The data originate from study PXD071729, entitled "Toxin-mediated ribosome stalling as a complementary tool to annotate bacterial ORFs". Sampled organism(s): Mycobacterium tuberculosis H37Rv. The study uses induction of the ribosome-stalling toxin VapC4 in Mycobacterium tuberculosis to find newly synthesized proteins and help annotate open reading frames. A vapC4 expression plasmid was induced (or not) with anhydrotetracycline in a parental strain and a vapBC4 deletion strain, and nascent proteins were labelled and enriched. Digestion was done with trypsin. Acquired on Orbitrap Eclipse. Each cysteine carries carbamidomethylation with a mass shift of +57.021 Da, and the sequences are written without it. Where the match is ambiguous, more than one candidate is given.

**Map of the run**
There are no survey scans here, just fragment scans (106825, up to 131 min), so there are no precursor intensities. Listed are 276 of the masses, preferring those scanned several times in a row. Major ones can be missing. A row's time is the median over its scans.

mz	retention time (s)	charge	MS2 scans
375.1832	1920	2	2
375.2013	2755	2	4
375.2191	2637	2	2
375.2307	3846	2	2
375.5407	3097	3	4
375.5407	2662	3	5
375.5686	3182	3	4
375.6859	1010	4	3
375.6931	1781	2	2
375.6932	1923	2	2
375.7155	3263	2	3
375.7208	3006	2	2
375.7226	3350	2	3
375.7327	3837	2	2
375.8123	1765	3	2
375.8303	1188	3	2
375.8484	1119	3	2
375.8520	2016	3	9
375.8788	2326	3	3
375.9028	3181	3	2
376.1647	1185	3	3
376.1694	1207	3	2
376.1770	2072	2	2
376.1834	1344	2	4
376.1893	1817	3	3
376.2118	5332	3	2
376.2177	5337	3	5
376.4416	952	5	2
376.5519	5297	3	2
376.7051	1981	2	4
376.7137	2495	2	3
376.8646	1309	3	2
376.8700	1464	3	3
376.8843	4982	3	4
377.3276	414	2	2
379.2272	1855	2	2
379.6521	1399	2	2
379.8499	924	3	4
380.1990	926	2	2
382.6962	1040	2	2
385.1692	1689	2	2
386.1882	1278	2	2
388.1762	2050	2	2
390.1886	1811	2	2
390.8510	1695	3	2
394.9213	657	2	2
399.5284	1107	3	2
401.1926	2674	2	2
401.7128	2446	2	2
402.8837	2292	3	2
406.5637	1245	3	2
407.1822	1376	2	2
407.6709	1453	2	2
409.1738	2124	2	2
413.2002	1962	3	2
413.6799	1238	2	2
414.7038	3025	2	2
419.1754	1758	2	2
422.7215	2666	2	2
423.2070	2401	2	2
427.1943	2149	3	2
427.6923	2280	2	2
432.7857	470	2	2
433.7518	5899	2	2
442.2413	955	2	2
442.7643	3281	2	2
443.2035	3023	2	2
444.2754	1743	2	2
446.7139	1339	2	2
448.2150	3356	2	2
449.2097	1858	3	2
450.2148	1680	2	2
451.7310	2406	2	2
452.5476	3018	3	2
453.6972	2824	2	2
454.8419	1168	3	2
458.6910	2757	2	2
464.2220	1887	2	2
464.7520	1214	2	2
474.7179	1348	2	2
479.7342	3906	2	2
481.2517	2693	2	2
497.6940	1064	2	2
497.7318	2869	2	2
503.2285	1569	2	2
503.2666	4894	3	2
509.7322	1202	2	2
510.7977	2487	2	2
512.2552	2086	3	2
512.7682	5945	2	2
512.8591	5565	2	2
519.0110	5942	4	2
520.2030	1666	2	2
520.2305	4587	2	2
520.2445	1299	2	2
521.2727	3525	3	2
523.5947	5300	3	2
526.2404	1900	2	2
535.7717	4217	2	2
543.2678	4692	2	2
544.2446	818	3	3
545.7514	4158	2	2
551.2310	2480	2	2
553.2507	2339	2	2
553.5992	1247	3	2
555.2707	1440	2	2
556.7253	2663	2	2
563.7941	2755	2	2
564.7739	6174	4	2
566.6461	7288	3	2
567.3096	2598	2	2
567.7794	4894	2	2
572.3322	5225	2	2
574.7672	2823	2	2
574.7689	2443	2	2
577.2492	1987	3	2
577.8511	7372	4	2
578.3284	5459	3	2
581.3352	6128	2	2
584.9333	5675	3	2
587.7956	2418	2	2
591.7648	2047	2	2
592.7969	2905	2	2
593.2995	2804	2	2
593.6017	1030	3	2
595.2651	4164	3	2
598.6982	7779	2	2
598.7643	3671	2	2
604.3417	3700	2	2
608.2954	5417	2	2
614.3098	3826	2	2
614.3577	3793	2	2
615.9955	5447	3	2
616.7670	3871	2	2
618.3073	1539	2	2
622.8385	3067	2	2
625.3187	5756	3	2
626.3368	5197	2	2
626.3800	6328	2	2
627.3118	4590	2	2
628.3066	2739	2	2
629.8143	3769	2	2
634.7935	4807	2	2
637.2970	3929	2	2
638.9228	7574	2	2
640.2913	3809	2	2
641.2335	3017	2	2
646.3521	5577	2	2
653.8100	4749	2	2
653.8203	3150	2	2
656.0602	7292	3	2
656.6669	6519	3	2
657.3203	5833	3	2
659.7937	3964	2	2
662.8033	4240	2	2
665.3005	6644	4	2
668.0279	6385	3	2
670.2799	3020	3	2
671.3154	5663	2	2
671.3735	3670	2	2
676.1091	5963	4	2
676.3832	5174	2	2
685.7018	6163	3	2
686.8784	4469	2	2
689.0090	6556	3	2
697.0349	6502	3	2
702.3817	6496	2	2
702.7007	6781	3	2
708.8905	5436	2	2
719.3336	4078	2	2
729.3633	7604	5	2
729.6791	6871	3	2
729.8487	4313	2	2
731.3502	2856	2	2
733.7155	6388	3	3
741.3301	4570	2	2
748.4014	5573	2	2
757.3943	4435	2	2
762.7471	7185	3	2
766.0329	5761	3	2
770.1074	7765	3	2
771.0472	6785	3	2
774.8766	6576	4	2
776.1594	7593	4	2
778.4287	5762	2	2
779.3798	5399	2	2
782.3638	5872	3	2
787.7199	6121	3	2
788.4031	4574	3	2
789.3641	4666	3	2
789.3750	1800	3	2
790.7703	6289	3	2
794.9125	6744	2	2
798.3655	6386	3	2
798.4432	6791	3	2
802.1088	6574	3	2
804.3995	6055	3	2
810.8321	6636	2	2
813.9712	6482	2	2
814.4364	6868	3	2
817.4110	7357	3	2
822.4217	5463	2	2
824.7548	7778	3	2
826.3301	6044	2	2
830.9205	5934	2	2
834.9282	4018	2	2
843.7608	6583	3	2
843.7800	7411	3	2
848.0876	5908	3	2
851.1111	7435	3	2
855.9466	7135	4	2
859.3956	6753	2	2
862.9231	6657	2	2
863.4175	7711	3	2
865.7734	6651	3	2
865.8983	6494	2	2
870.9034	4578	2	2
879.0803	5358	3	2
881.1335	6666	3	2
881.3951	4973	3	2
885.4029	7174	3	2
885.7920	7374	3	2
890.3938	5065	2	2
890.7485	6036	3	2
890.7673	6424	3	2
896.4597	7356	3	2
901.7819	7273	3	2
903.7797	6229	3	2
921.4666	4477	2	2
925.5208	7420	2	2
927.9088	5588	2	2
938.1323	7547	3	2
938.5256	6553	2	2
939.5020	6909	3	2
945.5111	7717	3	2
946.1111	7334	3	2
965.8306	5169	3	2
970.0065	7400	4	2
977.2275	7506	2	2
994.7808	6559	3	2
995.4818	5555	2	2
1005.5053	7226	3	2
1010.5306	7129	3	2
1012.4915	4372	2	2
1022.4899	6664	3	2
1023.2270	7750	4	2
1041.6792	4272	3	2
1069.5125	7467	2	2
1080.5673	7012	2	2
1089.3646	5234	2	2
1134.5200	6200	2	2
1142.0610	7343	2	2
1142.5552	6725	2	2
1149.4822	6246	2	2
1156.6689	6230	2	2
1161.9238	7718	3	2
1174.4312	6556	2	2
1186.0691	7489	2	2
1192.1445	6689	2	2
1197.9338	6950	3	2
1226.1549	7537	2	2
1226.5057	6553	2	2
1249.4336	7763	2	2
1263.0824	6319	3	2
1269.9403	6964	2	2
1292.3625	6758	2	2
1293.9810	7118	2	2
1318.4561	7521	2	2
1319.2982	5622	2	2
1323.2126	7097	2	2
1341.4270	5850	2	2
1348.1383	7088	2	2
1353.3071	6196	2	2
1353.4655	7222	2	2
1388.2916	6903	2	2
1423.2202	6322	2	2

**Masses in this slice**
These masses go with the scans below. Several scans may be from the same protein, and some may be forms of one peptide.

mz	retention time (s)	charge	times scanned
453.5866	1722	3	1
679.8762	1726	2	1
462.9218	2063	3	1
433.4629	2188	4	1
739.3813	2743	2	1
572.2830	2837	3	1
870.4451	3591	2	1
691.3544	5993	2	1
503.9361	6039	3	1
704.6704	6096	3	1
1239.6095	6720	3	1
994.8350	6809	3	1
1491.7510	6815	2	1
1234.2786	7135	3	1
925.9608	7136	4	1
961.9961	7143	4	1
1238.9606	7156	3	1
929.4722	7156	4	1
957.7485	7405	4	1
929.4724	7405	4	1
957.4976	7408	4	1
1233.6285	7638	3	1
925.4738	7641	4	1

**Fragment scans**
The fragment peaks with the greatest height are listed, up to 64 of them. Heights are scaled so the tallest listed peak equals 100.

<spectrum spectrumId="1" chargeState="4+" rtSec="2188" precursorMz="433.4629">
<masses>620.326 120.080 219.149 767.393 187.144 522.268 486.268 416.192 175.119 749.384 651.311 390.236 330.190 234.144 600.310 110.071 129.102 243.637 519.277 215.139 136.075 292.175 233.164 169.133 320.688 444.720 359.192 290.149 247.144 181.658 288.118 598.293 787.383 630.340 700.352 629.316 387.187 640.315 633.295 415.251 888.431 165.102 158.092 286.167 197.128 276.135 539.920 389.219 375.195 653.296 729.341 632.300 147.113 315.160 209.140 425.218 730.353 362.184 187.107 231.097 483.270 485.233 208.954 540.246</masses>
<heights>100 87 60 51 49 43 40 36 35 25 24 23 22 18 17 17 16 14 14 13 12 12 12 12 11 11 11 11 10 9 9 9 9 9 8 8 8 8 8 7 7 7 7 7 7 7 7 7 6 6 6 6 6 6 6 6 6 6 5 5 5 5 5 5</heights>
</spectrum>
Marked peaks: 120.08 immonium F; 486.27 y4; 175.12 y1; 600.31 y5; 110.07 immonium H; 243.64 y4 2+; 233.16 a2; 290.15 y2; 598.29 y10 2+; 158.09 y1-NH3; 539.92 y13 3+; 389.22 b3
Leading candidate: LFQM[+15.9949]HSNKENPVDR (confidence 99%)
From: Elongation factor G (fusA, P9WNM7)
Further peaks fit a co-eluting peptide: VFTEGVSK (2+, m/z 433.73): 147.11 y1; 234.14 y2; 247.14 b2; 390.24 y4; 519.28 y5; 620.33 y6; 767.39 y7

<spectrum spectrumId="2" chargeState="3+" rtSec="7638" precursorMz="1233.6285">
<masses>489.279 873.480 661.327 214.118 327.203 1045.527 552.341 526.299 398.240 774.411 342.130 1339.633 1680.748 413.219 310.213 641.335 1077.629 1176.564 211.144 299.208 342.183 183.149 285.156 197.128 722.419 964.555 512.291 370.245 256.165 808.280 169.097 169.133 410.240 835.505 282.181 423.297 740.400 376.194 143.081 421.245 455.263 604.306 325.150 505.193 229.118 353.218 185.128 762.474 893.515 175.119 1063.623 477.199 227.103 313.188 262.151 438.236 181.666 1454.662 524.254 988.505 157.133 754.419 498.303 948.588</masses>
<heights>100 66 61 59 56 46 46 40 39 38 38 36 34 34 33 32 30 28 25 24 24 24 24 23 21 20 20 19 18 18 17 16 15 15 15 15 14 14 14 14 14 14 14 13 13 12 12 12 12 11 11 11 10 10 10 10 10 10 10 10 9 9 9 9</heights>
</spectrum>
Marked peaks: 489.28 y4; 873.48 y8; 661.33 y6; 214.12 b3; 327.20 b4; 1045.53 y10; 552.34 internal PVILE; 526.30 b6; 398.24 b5; 774.41 y7; 342.13 internal PED; 1339.63 y12; 1680.75 y15; 413.22 internal PIMA; 310.21 internal PVI; 641.34 internal PIMAVE; 1077.63 b11; 1176.56 y11; 211.14 internal PI; 299.21 a4; 342.18 internal PIM; 183.15 internal PI-CO; 197.13 internal PV; 722.42 b8; 512.29 internal PIMAV; 370.25 a5; 256.17 internal AAL; 169.13 internal PV-CO; 410.24 internal LAQP; 835.51 b9; 423.30 internal PVIL; 376.19 y3; 143.08 b2; 604.31 y5; 505.19 internal PEDY; 229.12 internal VE; 185.13 internal AL; 175.12 y1; 227.10 internal EP; 313.19 internal LAQ; 262.15 y2; 1454.66 y13; 988.51 y9; 157.13 internal AL-CO; 498.30 a6; 948.59 b10
Leading candidate: AAALAQPVILEPIMAVEVTTPEDYMGDVIGDLNSR (confidence 99%)
From: Elongation factor G (fusA, P9WNM7)

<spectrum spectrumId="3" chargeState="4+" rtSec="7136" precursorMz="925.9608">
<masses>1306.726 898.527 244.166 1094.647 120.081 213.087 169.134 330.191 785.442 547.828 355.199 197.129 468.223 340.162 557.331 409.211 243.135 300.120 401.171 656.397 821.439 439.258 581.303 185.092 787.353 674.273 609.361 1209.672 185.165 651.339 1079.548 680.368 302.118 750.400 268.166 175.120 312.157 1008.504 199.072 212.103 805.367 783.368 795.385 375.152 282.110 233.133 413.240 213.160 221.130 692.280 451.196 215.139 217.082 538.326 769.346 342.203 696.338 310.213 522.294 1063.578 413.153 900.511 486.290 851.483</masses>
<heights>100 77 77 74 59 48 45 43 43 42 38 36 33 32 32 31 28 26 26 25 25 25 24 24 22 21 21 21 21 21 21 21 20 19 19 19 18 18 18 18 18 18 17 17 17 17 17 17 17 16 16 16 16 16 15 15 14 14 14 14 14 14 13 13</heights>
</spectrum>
Marked peaks: 1306.73 y12; 898.53 y8; 244.17 y2; 1094.65 y10; 120.08 immonium F; 213.09 internal DP; 169.13 internal PV-CO; 785.44 y7; 547.83 y10 2+; 355.20 y3-H2O; 197.13 internal PV; 468.22 internal PNQQ; 340.16 internal PNQ; 557.33 y5; 409.21 internal PDPV; 243.14 internal LE; 300.12 b3-H2O; 401.17 b4-H2O; 656.40 y6; 439.26 internal PVIE; 581.30 internal PNQQI; 185.09 internal DP-CO; 787.35 b8-H2O; 674.27 b7-H2O; 609.36 internal PVIEVA; 1209.67 y11; 185.17 internal IV-CO; 651.34 internal PDPVIE; 312.16 internal DPV; 199.07 b2-H2O; 212.10 internal PN; 805.37 b8; 375.15 internal TTGD; 413.24 internal IEVA; 213.16 internal IV; 692.28 b7; 215.14 internal TL; 217.08 b2; 538.33 internal PVIEV; 342.20 internal VLE; 310.21 internal PVI; 522.29 internal PDPVI; 486.29 y4
Leading candidate: DTTTGDTLSDPNQQIVLESMTFPDPVIEVAIEPK (confidence 90%)
From: Elongation factor G (fusA, P9WNM7)

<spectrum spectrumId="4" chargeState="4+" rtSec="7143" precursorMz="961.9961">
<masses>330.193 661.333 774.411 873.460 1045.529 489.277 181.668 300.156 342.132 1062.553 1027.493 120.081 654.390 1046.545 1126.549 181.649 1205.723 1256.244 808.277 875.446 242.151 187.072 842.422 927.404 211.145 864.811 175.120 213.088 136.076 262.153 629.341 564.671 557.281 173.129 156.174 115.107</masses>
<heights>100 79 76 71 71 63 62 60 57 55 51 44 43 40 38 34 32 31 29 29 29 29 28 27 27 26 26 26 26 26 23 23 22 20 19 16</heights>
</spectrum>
Marked peaks: 661.33 y6; 774.41 y7; 1045.53 y10; 489.28 y4; 300.16 internal AVE; 342.13 internal PED; 654.39 b7; 1205.72 b12; 175.12 y1; 136.08 immonium Y; 262.15 y2
Leading candidate: KAAALAQPVILEPIMAVEVTTPEDYM[+15.9949]GDVIGDLNSR selected as M+2 (confidence 35%) / KAAALAQPVILEPIM[+15.9949]AVEVTTPEDYMGDVIGDLNSR selected as M+2 (confidence 25%) / something else (confidence 40%)
Positional isomers that this scan does not fully resolve.
From: Elongation factor G (fusA, P9WNM7), if the peptide is right

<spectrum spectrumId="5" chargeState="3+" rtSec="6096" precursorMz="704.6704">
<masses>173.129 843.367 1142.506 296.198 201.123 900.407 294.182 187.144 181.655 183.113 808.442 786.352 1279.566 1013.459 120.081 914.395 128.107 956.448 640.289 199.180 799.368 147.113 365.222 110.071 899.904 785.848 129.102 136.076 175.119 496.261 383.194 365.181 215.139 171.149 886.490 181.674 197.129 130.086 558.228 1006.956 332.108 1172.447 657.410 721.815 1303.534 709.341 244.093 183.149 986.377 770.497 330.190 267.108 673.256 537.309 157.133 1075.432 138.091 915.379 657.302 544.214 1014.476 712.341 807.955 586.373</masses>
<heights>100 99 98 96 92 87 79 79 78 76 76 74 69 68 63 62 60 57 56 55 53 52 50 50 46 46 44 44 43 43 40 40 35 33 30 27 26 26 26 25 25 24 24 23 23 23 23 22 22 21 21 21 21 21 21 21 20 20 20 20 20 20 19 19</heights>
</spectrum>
Marked peaks: 173.13 a2; 843.37 y15 2+; 1142.51 y10; 296.20 b3-H2O; 201.12 b2; 900.41 y16 2+ 13C; 294.18 y2; 187.14 internal TL-CO; 183.11 y3 2+; 786.35 y14 2+ 13C; 1279.57 y11; 1013.46 y9; 120.08 immonium F; 914.40 y8; 956.45 y17 2+; 640.29 y11 2+; 799.37 y7; 147.11 y1; 365.22 y3; 110.07 immonium H; 899.90 y16 2+; 785.85 y14 2+; 129.10 y1-H2O; 136.08 immonium Y; 496.26 y4; 215.14 internal TL; 197.13 internal TL-H2O; 130.09 y1-NH3; 721.82 y12 2+; 244.09 internal DGA; 267.11 internal HE; 712.34 y6
Leading candidate: VTLLDGAYHEVDSSEMAFK (confidence 99%)
From: Elongation factor G (fusA, P9WNM7)

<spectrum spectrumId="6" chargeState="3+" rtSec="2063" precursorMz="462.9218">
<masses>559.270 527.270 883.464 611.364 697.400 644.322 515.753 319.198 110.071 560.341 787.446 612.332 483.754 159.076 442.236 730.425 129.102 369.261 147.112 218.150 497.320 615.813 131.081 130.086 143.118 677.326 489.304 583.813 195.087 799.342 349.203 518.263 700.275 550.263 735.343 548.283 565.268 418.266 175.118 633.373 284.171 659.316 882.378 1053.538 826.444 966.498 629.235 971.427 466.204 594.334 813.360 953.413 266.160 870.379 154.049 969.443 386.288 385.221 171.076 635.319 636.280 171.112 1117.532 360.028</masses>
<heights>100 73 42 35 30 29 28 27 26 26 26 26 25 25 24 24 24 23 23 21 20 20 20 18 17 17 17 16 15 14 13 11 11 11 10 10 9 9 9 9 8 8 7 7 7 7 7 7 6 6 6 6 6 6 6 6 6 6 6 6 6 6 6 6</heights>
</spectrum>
Marked peaks: 611.36 b5; 110.07 immonium H; 129.10 y1-H2O; 369.26 b3; 147.11 y1; 497.32 b4; 130.09 y1-NH3; 677.33 y5; 548.28 y4; 284.17 y2; 659.32 y5-H2O; 594.33 b5-NH3; 266.16 y2-H2O; 385.22 y3
Leading candidate: RLVQNVEYTHK (confidence 99%)
From: Elongation factor G (fusA, P9WNM7)
Further peaks fit a co-eluting peptide: TGLSM[+15.9949]GEHAAVTAK (3+, m/z 463.57): 159.08 b2; 218.15 y2; 319.20 y3; 418.27 y4; 489.30 y5; 560.34 y6; 697.40 y7; 826.44 y8; 883.46 y9; 971.43 b10; 1117.53 y11

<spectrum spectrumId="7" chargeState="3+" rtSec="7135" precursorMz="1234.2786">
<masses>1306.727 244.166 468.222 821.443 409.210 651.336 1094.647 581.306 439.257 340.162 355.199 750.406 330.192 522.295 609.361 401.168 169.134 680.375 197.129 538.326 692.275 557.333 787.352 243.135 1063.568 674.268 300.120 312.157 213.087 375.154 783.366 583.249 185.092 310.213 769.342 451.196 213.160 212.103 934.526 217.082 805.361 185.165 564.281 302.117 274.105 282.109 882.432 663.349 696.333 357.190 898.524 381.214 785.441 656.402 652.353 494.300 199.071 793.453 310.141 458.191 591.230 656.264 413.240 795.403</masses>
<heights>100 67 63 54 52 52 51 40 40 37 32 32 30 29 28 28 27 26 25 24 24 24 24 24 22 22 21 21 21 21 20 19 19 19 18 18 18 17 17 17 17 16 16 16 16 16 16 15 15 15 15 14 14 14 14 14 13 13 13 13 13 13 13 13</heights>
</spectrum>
The same neutral mass as scan 3, in a different charge state and at about the same time. Shared peaks include that scan's b8, y2, y5, y6, y7, y8, y10 and y12.
Marked peaks: 1306.73 y12; 244.17 y2; 468.22 internal PNQQ; 409.21 internal PDPV; 651.34 internal PDPVIE; 1094.65 y10; 581.31 internal PNQQI; 439.26 internal PVIE; 340.16 internal PNQ; 355.20 y3-H2O; 522.30 internal PDPVI; 609.36 internal PVIEVA; 401.17 b4-H2O; 680.38 internal PNQQIV; 538.33 internal PVIEV; 692.28 b7; 557.33 y5; 787.35 b8-H2O; 674.27 b7-H2O; 300.12 b3-H2O; 312.16 internal DPV; 375.15 internal TTGD; 310.21 internal PVI; 217.08 b2; 805.36 b8; 274.11 internal TGD; 898.52 y8; 785.44 y7; 656.40 y6; 199.07 b2-H2O; 310.14 internal PDP; 458.19 b5-H2O; 591.23 b6; 413.24 internal IEVA
Leading candidate: DTTTGDTLSDPNQQIVLESMTFPDPVIEVAIEPK (confidence 90%)
From: Elongation factor G (fusA, P9WNM7)

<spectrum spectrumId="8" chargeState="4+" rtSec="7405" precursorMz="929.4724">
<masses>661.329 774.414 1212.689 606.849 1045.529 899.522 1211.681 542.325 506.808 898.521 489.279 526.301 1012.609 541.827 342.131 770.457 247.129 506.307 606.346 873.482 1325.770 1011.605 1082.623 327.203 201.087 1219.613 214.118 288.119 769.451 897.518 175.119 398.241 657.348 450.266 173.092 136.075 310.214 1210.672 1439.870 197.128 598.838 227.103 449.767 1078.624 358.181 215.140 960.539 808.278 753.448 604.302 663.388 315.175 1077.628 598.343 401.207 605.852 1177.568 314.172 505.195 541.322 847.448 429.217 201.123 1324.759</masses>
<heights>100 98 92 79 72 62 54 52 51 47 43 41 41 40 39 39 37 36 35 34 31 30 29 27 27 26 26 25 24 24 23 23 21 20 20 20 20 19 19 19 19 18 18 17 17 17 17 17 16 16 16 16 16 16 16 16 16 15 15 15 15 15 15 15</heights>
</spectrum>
Against scan 2, this peptide measures about 16.00 Da heavier. The peaks in common include that scan's b11, y1, y4, y5, y6, y7, y8 and y10.
Marked peaks: 661.33 y6; 774.41 y7; 1045.53 y10; 489.28 y4; 526.30 b6; 342.13 internal PED; 873.48 y8; 327.20 b4; 214.12 b3; 175.12 y1; 398.24 b5; 136.08 immonium Y; 310.21 internal PVI; 1078.62 b11 13C; 358.18 y3-H2O; 604.30 y5; 1077.63 b11; 505.20 internal PEDY
Leading candidate: AAALAQPVILEPIMAVEVTTPEDYM[+15.9949]GDVIGDLNSR (confidence 55%) / AAALAQPVILEPIM[+15.9949]AVEVTTPEDYMGDVIGDLNSR (confidence 35%)
Positional isomers that this scan does not fully resolve.
From: Elongation factor G (fusA, P9WNM7)

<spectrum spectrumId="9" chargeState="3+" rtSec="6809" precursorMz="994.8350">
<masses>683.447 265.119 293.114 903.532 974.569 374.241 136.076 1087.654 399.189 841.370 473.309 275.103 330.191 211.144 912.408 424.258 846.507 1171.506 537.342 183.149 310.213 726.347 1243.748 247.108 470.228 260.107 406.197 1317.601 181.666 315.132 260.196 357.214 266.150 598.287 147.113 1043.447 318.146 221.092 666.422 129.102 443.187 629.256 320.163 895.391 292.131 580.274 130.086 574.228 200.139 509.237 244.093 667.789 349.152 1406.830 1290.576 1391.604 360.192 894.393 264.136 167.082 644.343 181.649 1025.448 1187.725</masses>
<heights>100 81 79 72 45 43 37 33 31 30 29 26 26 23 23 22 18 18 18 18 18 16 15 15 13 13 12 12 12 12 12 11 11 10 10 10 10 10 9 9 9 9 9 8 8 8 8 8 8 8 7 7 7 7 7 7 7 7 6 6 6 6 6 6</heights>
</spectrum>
Marked peaks: 683.45 y6; 265.12 a2; 293.11 b2; 903.53 y8; 974.57 y9; 374.24 y3; 136.08 immonium Y; 1087.65 y10; 399.19 internal PSVD; 473.31 y4; 275.10 b2-H2O; 211.14 internal IP; 424.26 internal PLVN; 846.51 y7; 537.34 internal PLVNL; 183.15 internal IP-CO; 310.21 internal PLV; 1243.75 y12; 470.23 internal PSVDA; 260.11 internal MQ; 406.20 b3; 1317.60 b13; 315.13 internal AQD; 260.20 y2; 357.21 y3-NH3; 147.11 y1; 318.15 internal GYP; 221.09 internal YG; 666.42 y6-NH3; 129.10 y1-H2O; 320.16 internal YGV; 292.13 internal QY; 130.09 y1-NH3; 244.09 internal QD; 349.15 internal QYG; 264.14 internal QY-CO
Leading candidate: EYIPSVDAGAQDAMQYGVLAGYPLVNLK (confidence 99%)
From: Elongation factor G (fusA, P9WNM7)

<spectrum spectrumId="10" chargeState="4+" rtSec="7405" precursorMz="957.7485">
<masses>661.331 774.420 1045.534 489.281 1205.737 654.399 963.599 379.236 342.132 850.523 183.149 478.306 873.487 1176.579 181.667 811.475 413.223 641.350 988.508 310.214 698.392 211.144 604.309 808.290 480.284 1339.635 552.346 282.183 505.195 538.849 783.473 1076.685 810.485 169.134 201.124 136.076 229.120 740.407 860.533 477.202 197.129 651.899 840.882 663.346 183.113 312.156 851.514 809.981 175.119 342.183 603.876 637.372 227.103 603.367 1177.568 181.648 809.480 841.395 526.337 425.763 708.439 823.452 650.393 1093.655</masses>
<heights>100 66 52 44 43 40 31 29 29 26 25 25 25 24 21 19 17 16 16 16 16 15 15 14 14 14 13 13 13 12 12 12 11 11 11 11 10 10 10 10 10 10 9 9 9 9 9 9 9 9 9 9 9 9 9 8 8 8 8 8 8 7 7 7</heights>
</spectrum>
Marked peaks: 661.33 y6; 774.42 y7; 1045.53 y10; 489.28 y4; 1205.74 b12; 654.40 b7; 963.60 b10; 342.13 internal PED; 850.52 b9; 183.15 internal PI-CO; 873.49 y8; 1176.58 y11; 413.22 internal PIMA; 988.51 y9; 310.21 internal PVI; 211.14 internal PI; 604.31 y5; 1339.64 y12; 552.35 internal PVILE; 505.20 internal PEDY; 538.85 b11 2+; 1076.69 b11; 810.49 b16 2+ 13C2; 169.13 internal PV-CO; 201.12 internal VT; 136.08 immonium Y; 229.12 internal VE; 197.13 internal PV; 651.90 b13 2+; 840.88 y15 2+; 183.11 b2-NH3; 809.98 b16 2+ 13C; 175.12 y1; 637.37 b7-NH3; 227.10 internal EP; 603.37 b12 2+; 809.48 b16 2+; 526.34 b6; 425.76 b9 2+; 708.44 b14 2+
Leading candidate: KAAALAQPVILEPIMAVEVTTPEDYMGDVIGDLNSR selected as M+1 (confidence 99%)
From: Elongation factor G (fusA, P9WNM7)

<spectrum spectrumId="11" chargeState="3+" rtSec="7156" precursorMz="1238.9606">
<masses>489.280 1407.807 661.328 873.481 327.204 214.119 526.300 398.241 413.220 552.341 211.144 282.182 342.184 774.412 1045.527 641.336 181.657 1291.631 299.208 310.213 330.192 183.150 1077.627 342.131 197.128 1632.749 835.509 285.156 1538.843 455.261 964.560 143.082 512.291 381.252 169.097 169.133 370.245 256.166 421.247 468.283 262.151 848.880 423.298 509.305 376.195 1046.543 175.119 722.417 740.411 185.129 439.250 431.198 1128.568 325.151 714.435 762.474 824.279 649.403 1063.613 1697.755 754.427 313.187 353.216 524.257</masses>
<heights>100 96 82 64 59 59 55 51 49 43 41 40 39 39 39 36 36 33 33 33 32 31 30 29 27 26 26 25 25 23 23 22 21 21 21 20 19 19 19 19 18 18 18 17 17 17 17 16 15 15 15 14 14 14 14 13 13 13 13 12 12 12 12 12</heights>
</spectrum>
Relative to scan 2, this peptide measures about 16.00 Da heavier. Shared peaks include that scan's y1, y2, y3, y4, y6, y7, y8 and y10.
Marked peaks: 489.28 y4; 661.33 y6; 873.48 y8; 327.20 b4; 214.12 b3; 526.30 b6; 398.24 b5; 413.22 internal PIMA; 552.34 internal PVILE; 342.18 internal PIM; 774.41 y7; 1045.53 y10; 641.34 internal PIMAVE; 1291.63 y12-CH4SO; 299.21 a4; 310.21 internal PVI; 1077.63 b11; 342.13 internal PED; 1632.75 y15-CH4SO; 835.51 b9; 143.08 b2; 512.29 internal PIMAV; 370.25 a5; 256.17 internal AAL; 262.15 y2; 848.88 y15 2+; 423.30 internal PVIL; 376.20 y3; 175.12 y1; 722.42 b8; 431.20 internal MAVE; 1128.57 y11-CH4SO; 313.19 internal LAQ
Leading candidate: AAALAQPVILEPIMAVEVTTPEDYM[+15.9949]GDVIGDLNSR (confidence 95%)
From: Elongation factor G (fusA, P9WNM7)

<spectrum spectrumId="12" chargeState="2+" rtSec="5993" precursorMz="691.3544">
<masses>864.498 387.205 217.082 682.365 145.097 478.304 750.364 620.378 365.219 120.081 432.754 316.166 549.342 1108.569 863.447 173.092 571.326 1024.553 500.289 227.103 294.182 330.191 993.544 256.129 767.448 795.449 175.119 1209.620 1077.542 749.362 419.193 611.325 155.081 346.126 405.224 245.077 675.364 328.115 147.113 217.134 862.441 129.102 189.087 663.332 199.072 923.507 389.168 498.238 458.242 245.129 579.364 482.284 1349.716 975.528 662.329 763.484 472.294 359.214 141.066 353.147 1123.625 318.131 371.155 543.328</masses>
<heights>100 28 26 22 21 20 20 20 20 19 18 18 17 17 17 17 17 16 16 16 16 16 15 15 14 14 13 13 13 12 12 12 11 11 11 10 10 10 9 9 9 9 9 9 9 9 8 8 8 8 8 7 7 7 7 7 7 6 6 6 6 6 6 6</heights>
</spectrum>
Marked peaks: 864.50 y8; 387.21 internal PFAA; 217.08 internal TD; 145.10 a2; 478.30 y4; 620.38 y6; 365.22 y3; 120.08 immonium F; 432.75 y8 2+; 316.17 internal PFA; 549.34 y5; 1108.57 y10; 173.09 b2; 571.33 internal PFAALA; 500.29 internal PFAAL; 227.10 internal EP; 294.18 y2; 993.54 y9; 256.13 b3-H2O; 767.45 y7; 1209.62 y11; 155.08 b2-H2O; 346.13 internal TDE; 245.08 internal DE; 328.12 internal TDE-H2O; 147.11 y1; 217.13 internal PF-CO; 129.10 y1-H2O; 189.09 internal TD-CO; 199.07 internal TD-H2O; 389.17 b4; 245.13 internal PF; 975.53 y9-H2O; 318.13 internal TTD; 371.16 b4-H2O
Leading candidate: ATTDEPFAALAFK (confidence 99%)
From: Elongation factor G (fusA, P9WNM7)

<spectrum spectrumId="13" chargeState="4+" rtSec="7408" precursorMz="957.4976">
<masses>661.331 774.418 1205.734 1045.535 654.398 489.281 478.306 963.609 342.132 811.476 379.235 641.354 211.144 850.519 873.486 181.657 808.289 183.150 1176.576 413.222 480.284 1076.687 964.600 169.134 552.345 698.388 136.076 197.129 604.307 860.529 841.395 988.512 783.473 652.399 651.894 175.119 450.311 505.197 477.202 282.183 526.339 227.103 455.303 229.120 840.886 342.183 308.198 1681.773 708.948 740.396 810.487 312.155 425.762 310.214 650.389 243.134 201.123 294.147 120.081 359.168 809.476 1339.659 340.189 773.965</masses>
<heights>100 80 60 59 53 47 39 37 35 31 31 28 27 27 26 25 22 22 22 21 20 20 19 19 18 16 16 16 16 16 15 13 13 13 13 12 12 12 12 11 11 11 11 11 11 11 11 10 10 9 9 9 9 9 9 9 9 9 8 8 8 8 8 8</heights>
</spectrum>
Against scan 2, the neutral mass is about 128.10 Da heavier. Shared peaks include that scan's y4, y5, y6, y7, y8, y9, y10 and y11. Moved by the same mass: that scan's b4 to 455.30 (b5 here), b5 to 526.34 (b6 here), b6 to 654.40 (b7 here), b8 to 850.52 (b9 here), b9 to 963.61 (b10 here).
Marked peaks: 661.33 y6; 774.42 y7; 1205.73 b12; 1045.54 y10; 654.40 b7; 489.28 y4; 963.61 b10; 342.13 internal PED; 211.14 internal PI; 850.52 b9; 873.49 y8; 183.15 internal PI-CO; 1176.58 y11; 413.22 internal PIMA; 1076.69 b11; 169.13 internal PV-CO; 552.35 internal PVILE; 136.08 immonium Y; 197.13 internal PV; 604.31 y5; 841.40 y15 2+ 13C; 988.51 y9; 652.40 b13 2+ 13C; 651.89 b13 2+; 175.12 y1; 505.20 internal PEDY; 526.34 b6; 227.10 internal EP; 455.30 b5; 229.12 internal VE; 840.89 y15 2+; 425.76 b9 2+; 310.21 internal PVI; 243.13 internal LE; 201.12 internal VT; 294.15 y5-NH3 2+; 359.17 y3-NH3; 809.48 b16 2+; 340.19 internal LEP; 773.97 b15 2+
Leading candidate: KAAALAQPVILEPIMAVEVTTPEDYMGDVIGDLNSR (confidence 99%)
From: Elongation factor G (fusA, P9WNM7)

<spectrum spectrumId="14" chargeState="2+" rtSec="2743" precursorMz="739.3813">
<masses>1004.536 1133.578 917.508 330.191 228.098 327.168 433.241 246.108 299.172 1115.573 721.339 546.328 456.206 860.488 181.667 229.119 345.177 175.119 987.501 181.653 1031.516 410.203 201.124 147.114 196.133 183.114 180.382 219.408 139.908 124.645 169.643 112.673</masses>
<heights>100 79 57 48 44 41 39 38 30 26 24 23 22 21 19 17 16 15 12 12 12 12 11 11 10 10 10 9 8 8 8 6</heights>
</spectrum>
Marked peaks: 1004.54 y10; 1133.58 y11; 917.51 y9; 228.10 b3-H2O; 327.17 b4-H2O; 433.24 y4; 246.11 b3; 299.17 internal INA; 1115.57 y11-H2O; 546.33 y5; 456.21 b5-H2O; 860.49 y8; 229.12 internal VE; 345.18 b4; 987.50 y10-NH3; 201.12 internal TV; 147.11 y1; 183.11 internal TV-H2O
Leading candidate: SGTVESGSQVINATK (confidence 99%)
From: Elongation factor G (fusA, P9WNM7)

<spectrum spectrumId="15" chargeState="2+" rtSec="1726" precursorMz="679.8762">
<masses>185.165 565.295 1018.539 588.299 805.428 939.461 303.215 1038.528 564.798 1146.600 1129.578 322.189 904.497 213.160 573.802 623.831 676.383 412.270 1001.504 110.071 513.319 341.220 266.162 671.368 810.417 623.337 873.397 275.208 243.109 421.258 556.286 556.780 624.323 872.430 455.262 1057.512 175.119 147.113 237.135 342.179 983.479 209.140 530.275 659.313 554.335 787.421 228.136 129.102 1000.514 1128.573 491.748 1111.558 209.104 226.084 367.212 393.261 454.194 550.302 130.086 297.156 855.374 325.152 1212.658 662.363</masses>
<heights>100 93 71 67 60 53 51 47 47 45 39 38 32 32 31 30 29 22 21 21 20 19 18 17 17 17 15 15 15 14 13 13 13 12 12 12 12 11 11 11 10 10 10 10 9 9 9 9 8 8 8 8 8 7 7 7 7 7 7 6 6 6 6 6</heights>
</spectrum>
Marked peaks: 185.17 a2; 565.30 y9-NH3 2+; 1018.54 y8; 805.43 y6; 564.80 y9-H2O 2+; 1146.60 y9; 1129.58 y9-NH3; 904.50 y7; 213.16 b2; 573.80 y9 2+; 676.38 y5; 412.27 y3; 1001.50 y8-NH3; 110.07 immonium H; 513.32 y4; 341.22 b3; 266.16 internal HK; 671.37 precursor-NH3 2+; 623.34 y10 2+; 275.21 y2; 243.11 internal QN; 455.26 b4; 147.11 y1; 342.18 internal VQN; 530.28 internal YTHK; 554.34 b5; 787.42 y6-H2O; 228.14 internal VQ; 129.10 y1-H2O; 1128.57 y9-H2O; 367.21 internal THK; 130.09 y1-NH3; 1212.66 b10
Leading candidate: LVQNVEYTHKK (confidence 99%)
From: Elongation factor G (fusA, P9WNM7)

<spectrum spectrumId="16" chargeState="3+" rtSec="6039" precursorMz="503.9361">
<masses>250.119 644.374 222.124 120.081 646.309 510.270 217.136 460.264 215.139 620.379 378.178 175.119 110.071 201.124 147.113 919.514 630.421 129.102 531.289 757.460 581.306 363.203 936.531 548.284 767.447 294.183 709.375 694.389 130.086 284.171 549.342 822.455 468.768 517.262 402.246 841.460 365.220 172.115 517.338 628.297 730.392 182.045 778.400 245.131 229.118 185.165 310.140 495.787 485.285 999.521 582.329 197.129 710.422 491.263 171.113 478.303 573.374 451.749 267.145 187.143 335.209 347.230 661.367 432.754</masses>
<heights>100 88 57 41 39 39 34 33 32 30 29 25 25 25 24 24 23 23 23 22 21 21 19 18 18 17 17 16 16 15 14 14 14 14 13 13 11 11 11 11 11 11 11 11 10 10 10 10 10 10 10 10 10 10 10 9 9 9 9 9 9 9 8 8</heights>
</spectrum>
Compared with scan 12, this peptide measures about 128.09 Da heavier. Recurring here: that scan's y1, y2, y3, y4, y5, y6, y7 and y8 2+. Shifted by that mass: that scan's b4 to 517.26 (b5 here).
Marked peaks: 120.08 immonium F; 646.31 b6; 620.38 y6; 147.11 y1; 129.10 y1-H2O; 767.45 y7; 294.18 y2; 130.09 y1-NH3; 549.34 y5; 517.26 b5; 365.22 y3; 628.30 b6-H2O; 478.30 y4; 432.75 y8 2+
Leading candidate: KATTDEPFAALAFK (confidence 99%)
From: Elongation factor G (fusA, P9WNM7)
Further peaks fit a co-eluting peptide: ELIGPSAFLAPEHK (3+, m/z 503.61): 284.17 y2; 510.27 y4; 581.31 y5; 694.39 y6; 841.46 y7

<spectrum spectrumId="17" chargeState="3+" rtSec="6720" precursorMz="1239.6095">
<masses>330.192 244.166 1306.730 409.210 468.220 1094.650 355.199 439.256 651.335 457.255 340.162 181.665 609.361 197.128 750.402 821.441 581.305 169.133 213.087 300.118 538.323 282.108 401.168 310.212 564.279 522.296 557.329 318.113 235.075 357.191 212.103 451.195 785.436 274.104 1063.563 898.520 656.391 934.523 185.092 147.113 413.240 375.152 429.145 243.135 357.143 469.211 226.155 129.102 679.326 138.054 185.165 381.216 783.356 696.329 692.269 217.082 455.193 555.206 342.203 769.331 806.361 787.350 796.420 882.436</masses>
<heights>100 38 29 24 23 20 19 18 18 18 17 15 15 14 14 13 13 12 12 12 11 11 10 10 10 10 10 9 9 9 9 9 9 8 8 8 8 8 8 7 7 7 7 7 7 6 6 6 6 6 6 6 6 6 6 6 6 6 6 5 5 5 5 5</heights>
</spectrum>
Relative to scan 3, this peptide measures about 15.99 Da heavier. The peaks in common include scan 3's b7, y2, y5, y6, y7, y8, y10 and y12.
Marked peaks: 244.17 y2; 1306.73 y12; 409.21 internal PDPV; 468.22 internal PNQQ; 1094.65 y10; 355.20 y3-H2O; 439.26 internal PVIE; 651.34 internal PDPVIE; 340.16 internal PNQ; 609.36 internal PVIEVA; 581.31 internal PNQQI; 300.12 b3-H2O; 538.32 internal PVIEV; 401.17 b4-H2O; 310.21 internal PVI; 522.30 internal PDPVI; 557.33 y5; 785.44 y7; 274.10 internal TGD; 898.52 y8; 656.39 y6; 147.11 y1; 413.24 internal IEVA; 375.15 internal TTGD; 226.16 y2-H2O; 129.10 y1-H2O; 692.27 b7; 217.08 b2; 342.20 internal VLE; 787.35 b8-H2O
Leading candidate: DTTTGDTLSDPNQQIVLESM[+15.9949]TFPDPVIEVAIEPK (confidence 90%)
From: Elongation factor G (fusA, P9WNM7)

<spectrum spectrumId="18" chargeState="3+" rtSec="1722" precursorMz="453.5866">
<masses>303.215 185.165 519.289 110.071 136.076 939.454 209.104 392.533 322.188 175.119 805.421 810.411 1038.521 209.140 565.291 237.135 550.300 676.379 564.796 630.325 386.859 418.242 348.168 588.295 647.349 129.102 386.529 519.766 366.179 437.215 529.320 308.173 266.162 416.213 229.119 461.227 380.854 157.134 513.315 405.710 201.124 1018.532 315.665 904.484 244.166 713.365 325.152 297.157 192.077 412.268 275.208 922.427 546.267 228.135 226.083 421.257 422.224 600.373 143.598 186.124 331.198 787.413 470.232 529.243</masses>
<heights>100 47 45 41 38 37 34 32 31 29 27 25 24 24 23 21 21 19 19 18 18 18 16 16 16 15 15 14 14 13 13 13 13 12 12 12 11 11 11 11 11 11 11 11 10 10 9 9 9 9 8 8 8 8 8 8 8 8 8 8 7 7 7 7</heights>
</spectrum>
Same neutral mass as scan 15, at another charge and at about the same time. Shared peaks include scan 15's y2, y3, y4, y5, y6, y7 and y8.
Marked peaks: 185.17 a2; 110.07 immonium H; 136.08 immonium Y; 805.42 y6; 565.29 y9-NH3 2+; 676.38 y5; 564.80 y9-H2O 2+; 129.10 y1-H2O; 513.32 y4; 1018.53 y8; 904.48 y7; 412.27 y3; 275.21 y2; 787.41 y6-H2O
Leading candidate: LVQNVEYTHKK (confidence 99%)
From: Elongation factor G (fusA, P9WNM7)

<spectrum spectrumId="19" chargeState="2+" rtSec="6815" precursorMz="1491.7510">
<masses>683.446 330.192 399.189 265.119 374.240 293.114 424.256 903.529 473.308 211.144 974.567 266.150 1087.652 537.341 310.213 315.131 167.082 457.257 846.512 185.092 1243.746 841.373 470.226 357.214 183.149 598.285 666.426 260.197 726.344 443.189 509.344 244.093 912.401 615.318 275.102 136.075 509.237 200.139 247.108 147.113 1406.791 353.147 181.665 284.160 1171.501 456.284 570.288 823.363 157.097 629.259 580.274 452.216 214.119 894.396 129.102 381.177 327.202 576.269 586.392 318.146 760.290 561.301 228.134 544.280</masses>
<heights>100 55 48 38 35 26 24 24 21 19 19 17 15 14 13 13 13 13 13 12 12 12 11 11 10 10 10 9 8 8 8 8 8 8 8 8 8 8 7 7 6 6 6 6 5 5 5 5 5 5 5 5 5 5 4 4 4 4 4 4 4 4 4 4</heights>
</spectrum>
Same neutral mass as scan 9, in a different charge state and at about the same time. Recurring here: scan 9's y3, y4, y6, y7, y8, y9, y10 and y12.
Marked peaks: 683.45 y6; 399.19 internal PSVD; 265.12 a2; 374.24 y3; 293.11 b2; 424.26 internal PLVN; 903.53 y8; 473.31 y4; 211.14 internal IP; 974.57 y9; 266.15 internal PSV-H2O; 1087.65 y10; 537.34 internal PLVNL; 310.21 internal PLV; 315.13 internal AQD; 167.08 internal PS-H2O; 846.51 y7; 185.09 internal PS; 1243.75 y12; 470.23 internal PSVDA; 357.21 y3-NH3; 183.15 internal IP-CO; 260.20 y2; 244.09 internal QD; 275.10 b2-H2O; 136.08 immonium Y; 200.14 internal NL-CO; 147.11 y1; 284.16 internal PSV; 456.28 y4-NH3; 157.10 internal GV; 214.12 internal VN; 129.10 y1-H2O; 327.20 internal LVN; 586.39 y5; 318.15 internal GYP; 228.13 internal NL
Leading candidate: EYIPSVDAGAQDAMQYGVLAGYPLVNLK (confidence 90%)
From: Elongation factor G (fusA, P9WNM7)

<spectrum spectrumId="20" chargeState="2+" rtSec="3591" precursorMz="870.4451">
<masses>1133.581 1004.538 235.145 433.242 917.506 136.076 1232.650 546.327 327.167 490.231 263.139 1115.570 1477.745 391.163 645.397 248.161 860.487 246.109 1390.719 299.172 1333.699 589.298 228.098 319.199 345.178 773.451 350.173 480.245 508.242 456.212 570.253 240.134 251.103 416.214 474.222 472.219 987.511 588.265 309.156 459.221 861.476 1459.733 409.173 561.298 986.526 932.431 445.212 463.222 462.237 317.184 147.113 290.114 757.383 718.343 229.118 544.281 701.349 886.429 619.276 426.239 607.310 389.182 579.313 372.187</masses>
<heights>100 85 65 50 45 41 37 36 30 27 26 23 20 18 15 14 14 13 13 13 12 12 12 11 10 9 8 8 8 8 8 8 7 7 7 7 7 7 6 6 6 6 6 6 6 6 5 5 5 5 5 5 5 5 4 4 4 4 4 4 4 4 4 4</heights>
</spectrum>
Against scan 14, this peptide measures about 262.13 Da heavier. The peaks in common include scan 14's y1, y4, y5, y8, y9, y10 and y11. Moved by the same mass: that scan's b3 to 508.24 (b5 here), b4 to 607.31 (b6 here).
Marked peaks: 1133.58 y11; 1004.54 y10; 235.15 a2; 433.24 y4; 917.51 y9; 136.08 immonium Y; 1232.65 y12; 546.33 y5; 490.23 b5-H2O; 263.14 b2; 1115.57 y11-H2O; 1477.75 y15; 645.40 y6; 248.16 y2; 860.49 y8; 246.11 internal SGT; 1390.72 y14; 299.17 internal INA; 1333.70 y13; 589.30 b6-H2O; 228.10 internal SGT-H2O; 319.20 y3; 345.18 internal SGTV; 773.45 y7; 350.17 b3; 480.25 a5; 508.24 b5; 251.10 internal YS; 416.21 y4-NH3; 987.51 y10-NH3; 1459.73 y15-H2O; 409.17 internal YSGT; 986.53 y10-H2O; 147.11 y1; 718.34 b7-H2O; 229.12 internal VE; 607.31 b6; 389.18 b4-H2O; 579.31 a6; 372.19 internal GSQV
Leading candidate: VYSGTVESGSQVINATK (confidence 99%)
From: Elongation factor G (fusA, P9WNM7)

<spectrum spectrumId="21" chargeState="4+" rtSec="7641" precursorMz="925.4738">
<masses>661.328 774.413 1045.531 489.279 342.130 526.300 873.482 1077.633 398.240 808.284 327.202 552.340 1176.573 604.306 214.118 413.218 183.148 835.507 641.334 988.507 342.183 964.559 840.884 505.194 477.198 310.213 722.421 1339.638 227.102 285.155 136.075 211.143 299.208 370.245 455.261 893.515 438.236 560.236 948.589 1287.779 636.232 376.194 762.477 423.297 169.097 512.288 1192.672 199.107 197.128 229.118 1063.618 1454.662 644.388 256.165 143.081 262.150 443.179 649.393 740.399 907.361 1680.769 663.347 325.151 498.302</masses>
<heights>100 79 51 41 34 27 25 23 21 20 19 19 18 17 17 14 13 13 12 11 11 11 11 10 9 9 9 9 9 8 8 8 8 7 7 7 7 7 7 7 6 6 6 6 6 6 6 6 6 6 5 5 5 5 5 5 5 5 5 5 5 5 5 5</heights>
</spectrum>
Same neutral mass as scan 2, at another charge and at about the same time. Recurring here: scan 2's y7, y8, y9, y10, y11, y12, y13 and y15.
Marked peaks: 661.33 y6; 774.41 y7; 1045.53 y10; 489.28 y4; 342.13 internal PED; 526.30 b6; 873.48 y8; 1077.63 b11; 398.24 b5; 327.20 b4; 552.34 internal PVILE; 1176.57 y11; 604.31 y5; 214.12 b3; 183.15 internal PI-CO; 835.51 b9; 641.33 internal PIMAVE; 988.51 y9; 342.18 internal PIM; 840.88 y15 2+; 505.19 internal PEDY; 310.21 internal PVI; 722.42 b8; 1339.64 y12; 227.10 internal EP; 136.08 immonium Y; 211.14 internal PI; 299.21 a4; 370.25 a5; 948.59 b10; 1287.78 b13; 636.23 internal PEDYM; 376.19 y3; 423.30 internal PVIL; 512.29 internal PIMAV; 199.11 internal TP; 197.13 internal PV; 229.12 internal VE; 1454.66 y13; 256.17 internal AAL; 143.08 b2; 262.15 y2; 443.18 internal TPED; 649.39 internal PVILEP; 1680.77 y15; 498.30 a6
Leading candidate: AAALAQPVILEPIMAVEVTTPEDYMGDVIGDLNSR (confidence 99%)
From: Elongation factor G (fusA, P9WNM7)

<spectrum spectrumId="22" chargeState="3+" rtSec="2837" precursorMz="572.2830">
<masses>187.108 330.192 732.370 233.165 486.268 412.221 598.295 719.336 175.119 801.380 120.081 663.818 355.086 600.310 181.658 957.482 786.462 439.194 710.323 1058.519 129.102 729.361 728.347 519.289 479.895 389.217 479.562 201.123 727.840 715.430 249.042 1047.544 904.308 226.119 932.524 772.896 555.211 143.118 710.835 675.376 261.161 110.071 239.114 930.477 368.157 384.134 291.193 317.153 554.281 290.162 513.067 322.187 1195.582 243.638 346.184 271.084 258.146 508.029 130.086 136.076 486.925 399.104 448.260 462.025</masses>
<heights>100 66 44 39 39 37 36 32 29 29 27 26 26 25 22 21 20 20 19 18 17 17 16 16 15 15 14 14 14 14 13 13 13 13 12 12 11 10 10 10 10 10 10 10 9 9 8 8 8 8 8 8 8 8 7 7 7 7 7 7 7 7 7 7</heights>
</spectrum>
Compared with scan 1, the neutral mass is about 16.00 Da lighter. Shared peaks include that scan's b3, y1, y4, y4 2+, y5 and y10 2+.
Marked peaks: 233.17 a2; 486.27 y4; 598.30 y10 2+; 719.34 y12-NH3 2+; 175.12 y1; 801.38 y13 2+; 120.08 immonium F; 663.82 b11 2+; 600.31 y5; 1058.52 y9; 729.36 y6; 728.35 y12 2+ 13C; 389.22 b3; 727.84 y12 2+; 261.16 b2; 110.07 immonium H; 1195.58 y10; 243.64 y4 2+
Leading candidate: LFQMHSNKENPVDR (confidence 99%)
From: Elongation factor G (fusA, P9WNM7)
Further peaks fit a co-eluting peptide: THEAPPVPGAPA (2+, m/z 572.29): 187.11 y2; 239.11 b2; 258.15 y3; 368.16 b3; 412.22 y5; 439.19 b4; 732.37 b7; 957.48 b10

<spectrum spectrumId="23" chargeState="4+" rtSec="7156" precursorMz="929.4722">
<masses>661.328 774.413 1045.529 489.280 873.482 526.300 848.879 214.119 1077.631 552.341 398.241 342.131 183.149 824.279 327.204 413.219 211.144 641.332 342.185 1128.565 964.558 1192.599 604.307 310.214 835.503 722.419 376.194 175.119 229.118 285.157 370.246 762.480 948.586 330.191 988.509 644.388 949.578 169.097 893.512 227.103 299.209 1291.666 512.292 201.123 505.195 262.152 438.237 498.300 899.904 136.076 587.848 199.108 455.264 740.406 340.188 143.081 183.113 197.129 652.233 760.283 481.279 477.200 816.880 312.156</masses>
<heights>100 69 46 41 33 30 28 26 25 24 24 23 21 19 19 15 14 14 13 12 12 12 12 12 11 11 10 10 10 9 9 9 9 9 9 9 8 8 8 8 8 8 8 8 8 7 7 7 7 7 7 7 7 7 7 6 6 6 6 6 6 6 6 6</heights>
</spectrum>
The same neutral mass as scan 11, in a different charge state and at about the same time. The peaks in common include that scan's y2, y3, y4, y6, y7, y8, y10 and y15 2+.
Marked peaks: 661.33 y6; 774.41 y7; 1045.53 y10; 489.28 y4; 873.48 y8; 526.30 b6; 848.88 y15 2+; 214.12 b3; 1077.63 b11; 552.34 internal PVILE; 398.24 b5; 342.13 internal PED; 183.15 internal PI-CO; 327.20 b4; 413.22 internal PIMA; 211.14 internal PI; 641.33 internal PIMAVE; 342.19 internal PIM; 1128.57 y11-CH4SO; 604.31 y5; 310.21 internal PVI; 835.50 b9; 722.42 b8; 376.19 y3; 175.12 y1; 229.12 internal VE; 370.25 a5; 948.59 b10; 988.51 y9; 227.10 internal EP; 299.21 a4; 512.29 internal PIMAV; 201.12 internal VT; 505.20 internal PEDY; 262.15 y2; 136.08 immonium Y; 199.11 internal TP; 340.19 internal LEP; 143.08 b2; 183.11 internal VT-H2O; 197.13 internal PV; 652.23 internal PEDYM[+15.9949]; 816.88 y15-CH4SO 2+
Leading candidate: AAALAQPVILEPIMAVEVTTPEDYM[+15.9949]GDVIGDLNSR (confidence 95%)
From: Elongation factor G (fusA, P9WNM7)

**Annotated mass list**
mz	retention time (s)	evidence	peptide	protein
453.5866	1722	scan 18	LVQNVEYTHKK	fusA
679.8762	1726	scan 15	LVQNVEYTHKK	fusA
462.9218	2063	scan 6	RLVQNVEYTHK	fusA
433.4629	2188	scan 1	LFQM[+15.9949]HSNKENPVDR	fusA
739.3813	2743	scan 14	SGTVESGSQVINATK	fusA
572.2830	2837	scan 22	LFQMHSNKENPVDR	fusA
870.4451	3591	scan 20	VYSGTVESGSQVINATK	fusA
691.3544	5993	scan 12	ATTDEPFAALAFK	fusA
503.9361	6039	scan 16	KATTDEPFAALAFK	fusA
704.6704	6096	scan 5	VTLLDGAYHEVDSSEMAFK	fusA
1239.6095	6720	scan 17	DTTTGDTLSDPNQQIVLESM[+15.9949]TFPDPVIEVAIEPK	fusA
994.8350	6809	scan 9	EYIPSVDAGAQDAMQYGVLAGYPLVNLK	fusA
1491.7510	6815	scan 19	EYIPSVDAGAQDAMQYGVLAGYPLVNLK	fusA
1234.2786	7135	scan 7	DTTTGDTLSDPNQQIVLESMTFPDPVIEVAIEPK	fusA
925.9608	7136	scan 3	DTTTGDTLSDPNQQIVLESMTFPDPVIEVAIEPK	fusA
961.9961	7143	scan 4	KAAALAQPVILEPIMAVEVTTPEDYM[+15.9949]GDVIGDLNSR selected as M+2 (only a guess)	fusA, if the peptide is right
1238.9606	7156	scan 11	AAALAQPVILEPIMAVEVTTPEDYM[+15.9949]GDVIGDLNSR	fusA
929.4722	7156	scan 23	AAALAQPVILEPIMAVEVTTPEDYM[+15.9949]GDVIGDLNSR	fusA
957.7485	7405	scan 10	KAAALAQPVILEPIMAVEVTTPEDYMGDVIGDLNSR selected as M+1	fusA
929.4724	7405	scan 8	AAALAQPVILEPIMAVEVTTPEDYM[+15.9949]GDVIGDLNSR (site uncertain)	fusA
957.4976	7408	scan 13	KAAALAQPVILEPIMAVEVTTPEDYMGDVIGDLNSR	fusA
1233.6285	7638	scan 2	AAALAQPVILEPIMAVEVTTPEDYMGDVIGDLNSR	fusA
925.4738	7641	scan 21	AAALAQPVILEPIMAVEVTTPEDYMGDVIGDLNSR	fusA

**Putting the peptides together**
- Scans 1, 2, 3, 5, 6, 7, 8, 9, 10, 11, 12, 13, 14, 15, 16, 17, 18, 19, 20, 21, 22 and 23: 12 peptides of Elongation factor G (fusA, P9WNM7). These scans cover residues 307-320, 335-351, 360-373, 387-420, 493-504, 544-590 and 599-634 of its 701 residues. Scan 4 may belong here too.